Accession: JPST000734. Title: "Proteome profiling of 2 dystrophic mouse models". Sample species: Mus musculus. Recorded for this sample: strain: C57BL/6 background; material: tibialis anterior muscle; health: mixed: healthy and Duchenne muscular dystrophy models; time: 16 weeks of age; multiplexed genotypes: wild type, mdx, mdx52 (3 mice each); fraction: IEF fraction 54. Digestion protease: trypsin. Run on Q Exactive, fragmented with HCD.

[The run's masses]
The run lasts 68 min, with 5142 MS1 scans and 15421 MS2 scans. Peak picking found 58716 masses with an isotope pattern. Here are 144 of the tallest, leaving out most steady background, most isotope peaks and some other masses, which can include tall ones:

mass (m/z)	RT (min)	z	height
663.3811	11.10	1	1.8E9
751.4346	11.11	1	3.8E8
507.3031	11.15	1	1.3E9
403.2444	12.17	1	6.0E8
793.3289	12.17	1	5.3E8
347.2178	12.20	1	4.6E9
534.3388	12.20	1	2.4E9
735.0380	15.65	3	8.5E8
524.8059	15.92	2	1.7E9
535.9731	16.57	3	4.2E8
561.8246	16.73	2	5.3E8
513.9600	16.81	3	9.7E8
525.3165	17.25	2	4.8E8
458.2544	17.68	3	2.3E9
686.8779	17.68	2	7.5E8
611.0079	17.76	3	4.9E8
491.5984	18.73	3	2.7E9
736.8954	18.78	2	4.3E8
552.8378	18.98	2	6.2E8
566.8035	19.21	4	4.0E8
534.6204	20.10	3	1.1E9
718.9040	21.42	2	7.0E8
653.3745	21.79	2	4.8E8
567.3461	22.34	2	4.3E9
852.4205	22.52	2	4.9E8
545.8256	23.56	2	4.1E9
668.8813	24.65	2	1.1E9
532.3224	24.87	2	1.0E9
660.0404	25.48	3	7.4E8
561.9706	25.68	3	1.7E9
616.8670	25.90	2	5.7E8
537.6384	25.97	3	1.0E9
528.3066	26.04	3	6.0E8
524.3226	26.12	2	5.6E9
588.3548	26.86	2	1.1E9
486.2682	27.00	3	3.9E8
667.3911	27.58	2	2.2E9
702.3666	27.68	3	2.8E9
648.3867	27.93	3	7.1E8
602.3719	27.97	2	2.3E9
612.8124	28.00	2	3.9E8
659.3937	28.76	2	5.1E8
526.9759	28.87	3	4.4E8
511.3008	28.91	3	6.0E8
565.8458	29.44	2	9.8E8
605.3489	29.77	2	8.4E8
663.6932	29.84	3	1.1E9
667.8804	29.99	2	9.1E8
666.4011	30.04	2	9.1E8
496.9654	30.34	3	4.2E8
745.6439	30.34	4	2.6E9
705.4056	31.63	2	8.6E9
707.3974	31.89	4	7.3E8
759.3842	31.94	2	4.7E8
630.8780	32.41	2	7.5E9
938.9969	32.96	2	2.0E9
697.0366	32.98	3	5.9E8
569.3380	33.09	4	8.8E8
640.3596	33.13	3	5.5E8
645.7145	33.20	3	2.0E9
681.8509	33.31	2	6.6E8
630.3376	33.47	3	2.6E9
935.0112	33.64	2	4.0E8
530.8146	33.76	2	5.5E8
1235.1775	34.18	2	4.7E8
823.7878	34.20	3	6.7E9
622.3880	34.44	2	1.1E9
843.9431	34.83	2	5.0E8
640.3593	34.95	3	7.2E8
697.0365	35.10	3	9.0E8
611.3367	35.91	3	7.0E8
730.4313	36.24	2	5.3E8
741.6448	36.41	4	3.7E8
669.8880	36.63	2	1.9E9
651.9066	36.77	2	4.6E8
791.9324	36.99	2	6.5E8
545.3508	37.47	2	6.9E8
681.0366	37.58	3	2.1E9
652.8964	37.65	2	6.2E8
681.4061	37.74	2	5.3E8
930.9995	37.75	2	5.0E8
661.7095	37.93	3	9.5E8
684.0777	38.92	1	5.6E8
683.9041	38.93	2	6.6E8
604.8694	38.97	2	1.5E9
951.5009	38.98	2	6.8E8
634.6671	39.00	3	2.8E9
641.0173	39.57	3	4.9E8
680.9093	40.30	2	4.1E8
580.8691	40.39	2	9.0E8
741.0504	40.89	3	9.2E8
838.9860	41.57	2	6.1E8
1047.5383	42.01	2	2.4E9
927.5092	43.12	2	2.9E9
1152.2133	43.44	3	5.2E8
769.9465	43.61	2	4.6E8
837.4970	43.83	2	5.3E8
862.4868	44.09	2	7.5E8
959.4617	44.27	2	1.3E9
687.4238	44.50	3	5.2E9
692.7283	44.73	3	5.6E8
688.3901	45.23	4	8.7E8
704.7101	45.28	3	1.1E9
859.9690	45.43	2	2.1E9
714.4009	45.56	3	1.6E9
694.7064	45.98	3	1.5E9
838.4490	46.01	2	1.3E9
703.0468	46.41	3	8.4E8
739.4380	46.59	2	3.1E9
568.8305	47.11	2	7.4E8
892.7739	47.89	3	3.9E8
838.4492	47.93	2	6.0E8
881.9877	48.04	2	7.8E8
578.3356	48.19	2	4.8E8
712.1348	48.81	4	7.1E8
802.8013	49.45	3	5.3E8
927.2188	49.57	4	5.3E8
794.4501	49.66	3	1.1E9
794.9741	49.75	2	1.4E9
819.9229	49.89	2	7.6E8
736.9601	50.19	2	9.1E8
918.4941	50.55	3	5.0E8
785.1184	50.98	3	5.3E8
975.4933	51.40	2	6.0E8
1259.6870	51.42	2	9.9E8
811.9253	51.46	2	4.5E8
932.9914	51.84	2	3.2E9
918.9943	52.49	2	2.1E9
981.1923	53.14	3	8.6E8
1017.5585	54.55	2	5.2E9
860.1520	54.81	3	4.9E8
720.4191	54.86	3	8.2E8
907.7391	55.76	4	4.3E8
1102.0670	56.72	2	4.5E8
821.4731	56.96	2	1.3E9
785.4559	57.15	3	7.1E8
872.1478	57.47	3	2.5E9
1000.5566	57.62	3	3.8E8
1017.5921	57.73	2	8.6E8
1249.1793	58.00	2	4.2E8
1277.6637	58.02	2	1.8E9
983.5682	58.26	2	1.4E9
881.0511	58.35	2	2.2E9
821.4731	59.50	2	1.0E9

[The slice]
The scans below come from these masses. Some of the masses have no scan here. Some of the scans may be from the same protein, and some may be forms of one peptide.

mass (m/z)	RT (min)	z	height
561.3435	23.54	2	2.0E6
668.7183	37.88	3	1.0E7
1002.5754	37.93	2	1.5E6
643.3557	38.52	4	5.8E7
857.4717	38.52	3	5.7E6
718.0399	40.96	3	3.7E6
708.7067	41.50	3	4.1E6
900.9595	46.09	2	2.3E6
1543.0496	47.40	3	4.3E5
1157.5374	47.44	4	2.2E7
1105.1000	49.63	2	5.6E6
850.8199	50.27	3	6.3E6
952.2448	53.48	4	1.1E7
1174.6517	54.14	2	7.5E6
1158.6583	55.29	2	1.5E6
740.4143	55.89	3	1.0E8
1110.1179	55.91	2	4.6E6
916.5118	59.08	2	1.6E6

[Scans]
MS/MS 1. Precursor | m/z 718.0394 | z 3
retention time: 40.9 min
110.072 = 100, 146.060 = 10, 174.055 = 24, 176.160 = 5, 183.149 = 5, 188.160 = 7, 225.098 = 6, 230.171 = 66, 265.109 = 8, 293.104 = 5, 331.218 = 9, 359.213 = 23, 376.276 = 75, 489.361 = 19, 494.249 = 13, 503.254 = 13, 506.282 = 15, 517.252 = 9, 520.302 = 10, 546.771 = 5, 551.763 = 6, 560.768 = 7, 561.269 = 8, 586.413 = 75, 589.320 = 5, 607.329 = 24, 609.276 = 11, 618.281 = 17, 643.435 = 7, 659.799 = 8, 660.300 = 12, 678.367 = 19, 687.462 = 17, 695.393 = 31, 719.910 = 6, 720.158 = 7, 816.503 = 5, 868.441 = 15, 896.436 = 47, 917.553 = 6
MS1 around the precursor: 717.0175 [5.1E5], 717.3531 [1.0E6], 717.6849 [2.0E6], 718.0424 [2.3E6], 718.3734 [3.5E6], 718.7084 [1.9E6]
Annotated peaks:
376.28  y1
489.36  y2
586.41  y3
687.46  y4
816.50  y5
917.55  y6
359.21  b1
506.28  b2
607.33  b3
678.37  b4
896.44  b5
517.25  b6^2
560.77  b7^2
618.28  b8^2
589.32  b3-H2O
551.76  b7-H2O^2
609.28  b8-H2O^2
659.80  b9-H2O^2
331.22  a1
868.44  a5
225.10  int HS
110.07  imm(H)
230.17  whole tag
561.27  b7^2+i
660.30  b9-H2O^2+i
Sequence: [+229.1629]-EFTAW[+31.9898]HSDTETPLK[+229.1629]
Certainty: 0.90
Source protein: Tripartite motif-containing protein 16 (Trim16, Q99PP9)

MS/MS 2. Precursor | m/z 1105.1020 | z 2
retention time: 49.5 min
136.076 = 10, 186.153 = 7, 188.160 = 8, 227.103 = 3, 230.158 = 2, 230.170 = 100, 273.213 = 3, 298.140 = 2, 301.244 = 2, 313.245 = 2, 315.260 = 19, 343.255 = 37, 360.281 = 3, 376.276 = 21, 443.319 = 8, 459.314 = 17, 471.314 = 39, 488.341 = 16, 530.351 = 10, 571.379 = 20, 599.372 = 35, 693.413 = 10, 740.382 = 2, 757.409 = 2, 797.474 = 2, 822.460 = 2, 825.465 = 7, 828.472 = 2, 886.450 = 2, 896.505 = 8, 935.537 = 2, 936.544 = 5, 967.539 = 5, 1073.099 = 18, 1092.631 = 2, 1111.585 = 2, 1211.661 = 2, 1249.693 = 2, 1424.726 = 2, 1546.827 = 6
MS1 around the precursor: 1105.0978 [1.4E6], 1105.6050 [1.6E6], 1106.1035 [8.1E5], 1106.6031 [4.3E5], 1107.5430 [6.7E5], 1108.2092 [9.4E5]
Annotated peaks:
376.28  y1
757.41  y4
886.45  y5
343.26  b1
471.31  b2
599.37  b3
825.47  b5
896.51  b6
967.54  b7
1111.59  b9
459.31  y2-CH4SO
530.35  y3-CH4SO
693.41  y4-CH4SO
740.38  y4-NH3
822.46  y5-CH4SO
935.54  y6-CH4SO
1249.69  y10-CH4SO
1546.83  y13-CH4SO
315.26  a1
443.32  a2
571.38  a3
797.47  a5
1073.10  p-CH4SO^2
227.10  int PE
298.14  int PEA
136.08  imm(Y)
230.17  whole tag
Sequence: [+229.1629]-LQQPEAASGVLEYAM[+15.9949]K[+229.1629]
Certainty: 0.99
Source protein: Serine/threonine-protein kinase mTOR (Mtor, Q9JLN9)

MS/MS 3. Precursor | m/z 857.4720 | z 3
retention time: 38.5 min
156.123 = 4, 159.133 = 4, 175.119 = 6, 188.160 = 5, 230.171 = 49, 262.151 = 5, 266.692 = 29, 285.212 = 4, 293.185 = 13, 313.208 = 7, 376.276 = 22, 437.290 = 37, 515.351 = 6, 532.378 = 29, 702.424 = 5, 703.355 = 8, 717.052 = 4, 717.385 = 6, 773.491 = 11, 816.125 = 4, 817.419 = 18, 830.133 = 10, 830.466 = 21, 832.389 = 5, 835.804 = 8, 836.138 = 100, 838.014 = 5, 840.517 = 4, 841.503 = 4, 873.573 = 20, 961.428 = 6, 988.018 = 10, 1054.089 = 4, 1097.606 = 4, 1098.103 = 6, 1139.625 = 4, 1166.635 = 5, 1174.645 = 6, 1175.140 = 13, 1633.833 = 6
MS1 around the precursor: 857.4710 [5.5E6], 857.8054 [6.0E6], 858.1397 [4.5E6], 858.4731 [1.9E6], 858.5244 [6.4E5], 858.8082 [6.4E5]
Annotated peaks:
376.28  y1
532.38  y2
266.69  y2^2
873.57  y5
437.29  y5^2
773.49  y9^2
838.01  y10^2
1054.09  y14^2
1097.61  y15^2
515.35  y2-NH3
832.39  b6-CH4SO
961.43  b7-CH4SO
1633.83  b11-CH4SO
836.14  p-CH4SO^3
230.17  whole tag
1098.10  y15^2+i
Sequence: [+229.1629]-M[+15.9949]SSSEEESK[+229.1629]IDLLDRK[+229.1629]
Certainty: 0.90
Source protein: Tyrosine--tRNA ligase, cytoplasmic (Yars1, Q91WQ3)

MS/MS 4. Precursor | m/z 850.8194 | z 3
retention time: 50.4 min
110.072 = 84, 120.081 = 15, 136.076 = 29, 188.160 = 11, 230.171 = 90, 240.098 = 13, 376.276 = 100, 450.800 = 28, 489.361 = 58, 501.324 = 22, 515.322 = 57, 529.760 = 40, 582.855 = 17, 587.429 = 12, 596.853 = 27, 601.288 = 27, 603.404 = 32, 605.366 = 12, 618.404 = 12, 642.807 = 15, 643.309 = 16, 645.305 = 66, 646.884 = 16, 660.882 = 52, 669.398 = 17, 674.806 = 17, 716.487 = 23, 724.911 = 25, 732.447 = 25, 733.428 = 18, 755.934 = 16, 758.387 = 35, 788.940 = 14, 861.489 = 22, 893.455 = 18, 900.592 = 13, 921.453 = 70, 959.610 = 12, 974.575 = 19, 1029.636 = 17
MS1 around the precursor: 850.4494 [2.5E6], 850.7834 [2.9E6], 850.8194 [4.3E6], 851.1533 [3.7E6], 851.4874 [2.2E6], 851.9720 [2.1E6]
Annotated peaks:
376.28  y1
489.36  y2
618.40  y3
732.45  y4
861.49  y5
974.58  y6
587.43  b1
900.59  b4
450.80  b4^2
1029.64  b5
515.32  b5^2
596.85  b6^2
660.88  b7^2
724.91  b8^2
788.94  b9^2
136.08  imm(Y)
230.17  whole tag
Sequence: [+229.1629]-K[+229.1629]ALEEYQQQLENELK[+229.1629]
Certainty: 0.99
Source protein: Utrophin (Utrn, E9Q6R7)

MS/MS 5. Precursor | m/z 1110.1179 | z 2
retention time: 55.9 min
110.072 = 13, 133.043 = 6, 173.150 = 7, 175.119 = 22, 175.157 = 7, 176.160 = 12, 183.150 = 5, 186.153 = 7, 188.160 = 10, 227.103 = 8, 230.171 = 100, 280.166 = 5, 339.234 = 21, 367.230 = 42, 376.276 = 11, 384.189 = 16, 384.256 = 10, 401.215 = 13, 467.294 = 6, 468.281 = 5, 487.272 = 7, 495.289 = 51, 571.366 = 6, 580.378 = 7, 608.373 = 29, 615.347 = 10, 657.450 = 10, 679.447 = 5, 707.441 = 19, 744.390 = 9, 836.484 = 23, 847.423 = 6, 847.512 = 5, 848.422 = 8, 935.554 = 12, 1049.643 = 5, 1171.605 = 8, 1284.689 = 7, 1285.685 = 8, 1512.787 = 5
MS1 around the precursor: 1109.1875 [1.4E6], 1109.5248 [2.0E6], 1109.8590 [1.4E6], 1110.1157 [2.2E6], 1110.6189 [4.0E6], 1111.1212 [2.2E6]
Annotated peaks:
175.12  y1
401.22  y3
615.35  y5
744.39  y6
1171.61  y10
1284.69  y11
1512.79  y13
367.23  b1
495.29  b2
608.37  b3
707.44  b4
836.48  b5
935.55  b6
384.19  y3-NH3
339.23  a1
467.29  a2
580.38  a3
679.45  a4
227.10  int PE
110.07  imm(H)
230.17  whole tag
1285.69  y11+i
Sequence: [+229.1629]-HQLVEVIGQLEETLPER
Certainty: 0.99
Source protein: Synemin (Synm, Q70IV5)

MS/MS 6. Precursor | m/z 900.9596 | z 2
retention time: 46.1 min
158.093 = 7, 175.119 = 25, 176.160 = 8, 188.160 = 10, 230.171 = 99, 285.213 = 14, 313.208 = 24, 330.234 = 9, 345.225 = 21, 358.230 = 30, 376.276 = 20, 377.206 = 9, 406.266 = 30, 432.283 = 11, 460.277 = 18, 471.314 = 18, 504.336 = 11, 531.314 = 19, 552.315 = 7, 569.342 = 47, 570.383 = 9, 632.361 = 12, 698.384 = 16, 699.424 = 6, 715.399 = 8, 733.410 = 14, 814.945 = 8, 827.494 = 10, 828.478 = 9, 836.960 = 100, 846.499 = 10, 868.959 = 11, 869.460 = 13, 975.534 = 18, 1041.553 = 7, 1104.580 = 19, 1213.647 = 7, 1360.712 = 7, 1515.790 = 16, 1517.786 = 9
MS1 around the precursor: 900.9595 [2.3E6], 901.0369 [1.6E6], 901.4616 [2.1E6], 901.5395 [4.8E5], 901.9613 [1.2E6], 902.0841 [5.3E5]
Annotated peaks:
175.12  y1
377.21  b1
158.09  y1-NH3
569.34  y5-CH4SO
698.38  y6-CH4SO
1041.55  y9-CH4SO
1213.65  y11-CH4SO
1360.71  y12-CH4SO
460.28  b2-CH4SO
531.31  b3-CH4SO
632.36  b4-CH4SO
733.41  b5-CH4SO
975.53  b7-CH4SO
1104.58  b8-CH4SO
868.96  p-CH4SO^2
230.17  whole tag
869.46  p-CH4SO^2+i
Sequence: [+229.1629]-M[+15.9949]FATTLEEPTM[+15.9949]LR
Certainty: 0.60
Competing matches: anything else (confidence 0.40)
Source protein: Nck-associated protein 1-like (Nckap1l, Q8K1X4), if the peptide is right

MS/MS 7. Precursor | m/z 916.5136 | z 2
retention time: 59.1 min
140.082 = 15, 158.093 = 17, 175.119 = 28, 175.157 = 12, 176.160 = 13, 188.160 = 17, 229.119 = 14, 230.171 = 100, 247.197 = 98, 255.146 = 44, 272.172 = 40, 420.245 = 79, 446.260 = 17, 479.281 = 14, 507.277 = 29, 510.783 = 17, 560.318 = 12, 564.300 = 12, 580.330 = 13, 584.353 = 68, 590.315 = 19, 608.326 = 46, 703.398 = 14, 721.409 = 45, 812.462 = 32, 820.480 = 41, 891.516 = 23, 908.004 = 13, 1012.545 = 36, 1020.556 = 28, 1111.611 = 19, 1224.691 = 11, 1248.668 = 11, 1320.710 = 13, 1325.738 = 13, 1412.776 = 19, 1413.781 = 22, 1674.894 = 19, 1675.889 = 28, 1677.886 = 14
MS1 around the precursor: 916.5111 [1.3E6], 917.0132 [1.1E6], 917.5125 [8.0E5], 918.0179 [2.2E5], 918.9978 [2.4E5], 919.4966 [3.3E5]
Annotated peaks:
175.12  y1
272.17  y2
584.35  y5
812.46  y7
1012.55  y9
1111.61  y10
1224.69  y11
1325.74  y12
1412.78  y13
420.25  b1
507.28  b2
608.33  b3
721.41  b4
820.48  b5
891.52  b6
1020.56  b7
1248.67  b9
158.09  y1-NH3
255.15  y2-NH3
590.32  b3-H2O
703.40  b4-H2O
479.28  a2
580.33  a3
908.00  p-NH3^2
229.12  int EV
230.17  whole tag
1413.78  y13+i
Sequence: [+229.1629]-W[+3.9949]STLVAEVEALQPR
Certainty: 0.90
Source protein: Utrophin (Utrn, E9Q6R7)

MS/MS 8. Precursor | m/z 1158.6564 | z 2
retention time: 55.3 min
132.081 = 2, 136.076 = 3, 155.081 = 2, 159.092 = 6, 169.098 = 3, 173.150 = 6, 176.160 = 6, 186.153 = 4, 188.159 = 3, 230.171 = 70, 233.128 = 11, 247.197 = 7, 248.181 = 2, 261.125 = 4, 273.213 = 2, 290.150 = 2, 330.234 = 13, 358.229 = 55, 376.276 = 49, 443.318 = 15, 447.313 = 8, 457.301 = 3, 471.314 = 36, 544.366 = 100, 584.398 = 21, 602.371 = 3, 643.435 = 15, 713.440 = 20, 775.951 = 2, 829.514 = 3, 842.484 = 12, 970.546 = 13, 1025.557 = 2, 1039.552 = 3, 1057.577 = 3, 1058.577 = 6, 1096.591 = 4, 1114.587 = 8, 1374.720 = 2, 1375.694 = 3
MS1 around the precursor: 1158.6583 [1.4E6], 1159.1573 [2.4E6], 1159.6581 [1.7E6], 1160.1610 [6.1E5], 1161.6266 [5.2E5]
Annotated peaks:
376.28  y1
447.31  y2
544.37  y3
643.44  y4
829.51  y5
358.23  b1
471.31  b2
584.40  b3
713.44  b4
842.48  b5
970.55  b6
1057.58  b7
1114.59  b8
1374.72  b10
1096.59  b8-H2O
330.23  a1
443.32  a2
155.08  int GP
169.10  int PA
233.13  int PY-CO
261.13  int PY
136.08  imm(Y)
159.09  imm(W)
230.17  whole tag
Sequence: [+229.1629]-QIIEEQSGPYIWVPAK[+229.1629]
Certainty: 0.99
Source protein: Disks large homolog 1 (Dlg1, Q811D0)

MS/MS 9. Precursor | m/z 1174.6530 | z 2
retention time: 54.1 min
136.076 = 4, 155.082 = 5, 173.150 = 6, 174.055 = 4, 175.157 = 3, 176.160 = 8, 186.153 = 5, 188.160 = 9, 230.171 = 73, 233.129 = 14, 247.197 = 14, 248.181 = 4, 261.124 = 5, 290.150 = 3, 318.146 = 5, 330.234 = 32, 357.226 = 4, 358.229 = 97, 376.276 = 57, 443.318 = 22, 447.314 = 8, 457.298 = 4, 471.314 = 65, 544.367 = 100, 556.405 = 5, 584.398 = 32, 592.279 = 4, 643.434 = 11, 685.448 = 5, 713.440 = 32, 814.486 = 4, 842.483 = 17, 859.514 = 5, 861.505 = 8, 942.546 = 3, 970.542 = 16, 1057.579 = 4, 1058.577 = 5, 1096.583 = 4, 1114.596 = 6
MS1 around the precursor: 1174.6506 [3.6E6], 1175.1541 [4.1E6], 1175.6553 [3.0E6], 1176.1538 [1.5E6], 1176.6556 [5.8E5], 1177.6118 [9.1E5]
Compared with scan 8, the neutral mass is about 31.99 Da heavier. The peaks in common include that scan's b5, b6, b7, b8, y1, y2, y3 and y4. Shifted by that mass: that scan's y5 to 861.51.
Annotated peaks:
376.28  y1
447.31  y2
544.37  y3
643.43  y4
861.51  y5
358.23  b1
471.31  b2
584.40  b3
713.44  b4
842.48  b5
970.54  b6
1057.58  b7
1114.60  b8
1096.58  b8-H2O
330.23  a1
443.32  a2
556.41  a3
685.45  a4
814.49  a5
942.55  a6
155.08  int GP
233.13  int PY-CO
261.12  int PY
290.15  int W[+31.9898]V-CO
318.15  int W[+31.9898]V
592.28  int PYIW[+31.9898]
136.08  imm(Y)
230.17  whole tag
1058.58  b7+i
Sequence: [+229.1629]-QIIEEQSGPYIW[+31.9898]VPAK[+229.1629]
Certainty: 0.90
Source protein: Disks large homolog 1 (Dlg1, Q811D0)

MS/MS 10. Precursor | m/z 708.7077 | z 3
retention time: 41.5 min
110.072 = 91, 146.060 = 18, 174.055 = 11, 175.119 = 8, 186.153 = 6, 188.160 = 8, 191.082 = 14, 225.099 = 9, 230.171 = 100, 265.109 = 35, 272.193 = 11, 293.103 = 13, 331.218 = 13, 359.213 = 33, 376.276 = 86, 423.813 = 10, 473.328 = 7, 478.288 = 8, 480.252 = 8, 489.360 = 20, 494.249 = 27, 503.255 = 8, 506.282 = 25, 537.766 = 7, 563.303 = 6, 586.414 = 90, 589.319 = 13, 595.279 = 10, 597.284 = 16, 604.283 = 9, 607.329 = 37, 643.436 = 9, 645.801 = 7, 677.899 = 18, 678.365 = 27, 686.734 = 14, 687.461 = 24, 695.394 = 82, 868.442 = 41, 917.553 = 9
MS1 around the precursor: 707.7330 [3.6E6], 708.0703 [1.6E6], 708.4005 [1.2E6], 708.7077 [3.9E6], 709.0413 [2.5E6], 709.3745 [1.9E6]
Against scan 1, this peptide measures about 28.00 Da lighter. The peaks in common include that scan's b2, b3, b4, y1, y2, y3, y4 and y6. Moved by the same mass, divided by the ion's charge: scan 1's b5 to 868.44, b6^2 to 503.26, b8^2 to 604.28.
Annotated peaks:
376.28  y1
489.36  y2
586.41  y3
687.46  y4
917.55  y6
359.21  b1
506.28  b2
607.33  b3
678.37  b4
868.44  b5
503.26  b6^2
604.28  b8^2
589.32  b3-H2O
494.25  b6-H2O^2
537.77  b7-H2O^2
595.28  b8-H2O^2
645.80  b9-H2O^2
331.22  a1
478.29  a2
225.10  int HS
110.07  imm(H)
230.17  whole tag
Sequence: [+229.1629]-EFTAW[+3.9949]HSDTETPLK[+229.1629]
Certainty: 0.90
Source protein: Tripartite motif-containing protein 16 (Trim16, Q99PP9)

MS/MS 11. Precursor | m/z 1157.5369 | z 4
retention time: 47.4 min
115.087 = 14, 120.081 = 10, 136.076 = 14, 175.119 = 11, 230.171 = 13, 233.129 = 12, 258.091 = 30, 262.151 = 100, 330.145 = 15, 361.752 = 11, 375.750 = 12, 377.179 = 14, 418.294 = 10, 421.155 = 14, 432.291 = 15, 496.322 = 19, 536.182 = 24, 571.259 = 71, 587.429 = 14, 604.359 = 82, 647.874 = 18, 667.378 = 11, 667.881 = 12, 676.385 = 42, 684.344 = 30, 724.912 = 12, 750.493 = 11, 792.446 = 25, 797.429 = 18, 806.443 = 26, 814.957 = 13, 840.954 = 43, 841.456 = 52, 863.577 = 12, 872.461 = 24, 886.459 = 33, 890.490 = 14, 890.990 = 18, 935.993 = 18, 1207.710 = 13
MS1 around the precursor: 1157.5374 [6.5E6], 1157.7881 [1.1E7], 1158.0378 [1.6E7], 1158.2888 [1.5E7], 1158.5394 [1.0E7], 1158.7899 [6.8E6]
Annotated peaks:
175.12  y1
262.15  y2
377.18  y3
571.26  y5
684.34  y6
797.43  y7
587.43  b1
750.49  b2
375.75  b2^2
863.58  b3
432.29  b3^2
496.32  b4^2
1207.71  b6
604.36  b6^2
647.87  b7^2
676.39  b8^2
724.91  b9^2
806.44  b10^2
886.46  b11^2
935.99  b12^2
667.38  b8-H2O^2
258.09  int PC[+57.0215]
421.16  int PYC[+57.0215]
536.18  int PC[+57.0215]YD
120.08  imm(F)
136.08  imm(Y)
230.17  whole tag
667.88  b8-H2O^2+i
Sequence: [+229.1629]-K[+229.1629]YIQTDSGPYC[+57.0215]VPC[+57.0215]YDNTFANTC[+57.0215]AEC[+57.0215]QQLIGHDSR
Certainty: 0.99
Source protein: Four and a half LIM domains protein 3 (Fhl3, Q9R059)

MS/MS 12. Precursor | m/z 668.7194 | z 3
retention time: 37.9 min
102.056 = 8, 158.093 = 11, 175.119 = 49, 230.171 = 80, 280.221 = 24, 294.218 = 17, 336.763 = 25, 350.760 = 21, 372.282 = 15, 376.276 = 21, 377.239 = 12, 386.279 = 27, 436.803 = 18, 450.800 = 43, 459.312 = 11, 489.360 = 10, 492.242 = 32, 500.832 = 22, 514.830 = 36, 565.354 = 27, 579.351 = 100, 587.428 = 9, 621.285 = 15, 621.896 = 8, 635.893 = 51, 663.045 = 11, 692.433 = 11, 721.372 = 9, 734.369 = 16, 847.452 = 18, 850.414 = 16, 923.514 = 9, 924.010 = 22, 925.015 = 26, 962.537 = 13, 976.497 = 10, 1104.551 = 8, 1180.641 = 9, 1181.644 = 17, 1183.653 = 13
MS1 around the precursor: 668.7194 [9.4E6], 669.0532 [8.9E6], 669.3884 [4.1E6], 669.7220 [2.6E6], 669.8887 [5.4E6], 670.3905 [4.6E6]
Annotated peaks:
175.12  y1
492.24  y4
621.29  y5
734.37  y6
847.45  y7
976.50  y8
1104.55  y9
587.43  b1
294.22  b1^2
350.76  b2^2
386.28  b3^2
450.80  b4^2
514.83  b5^2
579.35  b6^2
635.89  b7^2
692.43  b8^2
158.09  y1-NH3
663.05  p-NH3^3
102.06  imm(E)
230.17  whole tag
Sequence: [+229.1629]-K[+229.1629]LAEQELIETSER
Certainty: 0.99
Source protein: Myosin-7 (Myh7, Q91Z83) (or a close relative)

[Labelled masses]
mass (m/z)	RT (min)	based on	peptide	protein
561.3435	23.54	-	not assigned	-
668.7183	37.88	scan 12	[+229.1629]-K[+229.1629]LAEQELIETSER	Myh7 (or a close relative)
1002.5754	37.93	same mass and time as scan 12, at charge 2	[+229.1629]-K[+229.1629]LAEQELIETSER	Myh7 (or a close relative)
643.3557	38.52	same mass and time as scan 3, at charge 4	[+229.1629]-M[+15.9949]SSSEEESK[+229.1629]IDLLDRK[+229.1629]	Yars1
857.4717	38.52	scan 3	[+229.1629]-M[+15.9949]SSSEEESK[+229.1629]IDLLDRK[+229.1629]	Yars1
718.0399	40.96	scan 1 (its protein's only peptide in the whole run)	[+229.1629]-EFTAW[+31.9898]HSDTETPLK[+229.1629]	Trim16 (rests on one peptide)
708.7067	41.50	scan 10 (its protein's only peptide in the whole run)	[+229.1629]-EFTAW[+3.9949]HSDTETPLK[+229.1629]	Trim16 (rests on one peptide)
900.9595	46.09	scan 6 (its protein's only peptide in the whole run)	[+229.1629]-M[+15.9949]FATTLEEPTM[+15.9949]LR (uncertain)	Nckap1l, if the peptide is right (rests on one peptide)
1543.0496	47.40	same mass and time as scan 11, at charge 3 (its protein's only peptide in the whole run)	[+229.1629]-K[+229.1629]YIQTDSGPYC[+57.0215]VPC[+57.0215]YDNTFANTC[+57.0215]AEC[+57.0215]QQLIGHDSR	Fhl3 (rests on one peptide)
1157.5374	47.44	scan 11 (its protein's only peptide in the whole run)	[+229.1629]-K[+229.1629]YIQTDSGPYC[+57.0215]VPC[+57.0215]YDNTFANTC[+57.0215]AEC[+57.0215]QQLIGHDSR	Fhl3 (rests on one peptide)
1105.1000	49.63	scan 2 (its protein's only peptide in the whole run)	[+229.1629]-LQQPEAASGVLEYAM[+15.9949]K[+229.1629]	Mtor (rests on one peptide)
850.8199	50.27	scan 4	[+229.1629]-K[+229.1629]ALEEYQQQLENELK[+229.1629]	Utrn
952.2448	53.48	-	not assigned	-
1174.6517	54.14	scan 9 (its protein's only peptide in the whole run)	[+229.1629]-QIIEEQSGPYIW[+31.9898]VPAK[+229.1629]	Dlg1 (rests on one peptide)
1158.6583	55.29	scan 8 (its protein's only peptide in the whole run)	[+229.1629]-QIIEEQSGPYIWVPAK[+229.1629]	Dlg1 (rests on one peptide)
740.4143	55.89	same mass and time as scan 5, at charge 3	[+229.1629]-HQLVEVIGQLEETLPER	Synm
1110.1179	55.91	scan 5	[+229.1629]-HQLVEVIGQLEETLPER	Synm
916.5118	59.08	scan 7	[+229.1629]-W[+3.9949]STLVAEVEALQPR	Utrn

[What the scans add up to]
- Scans 4 and 7: 2 peptides of Utrophin (Utrn, E9Q6R7). These scans cover residues 891-905 and 2065-2078 of its 3430 residues.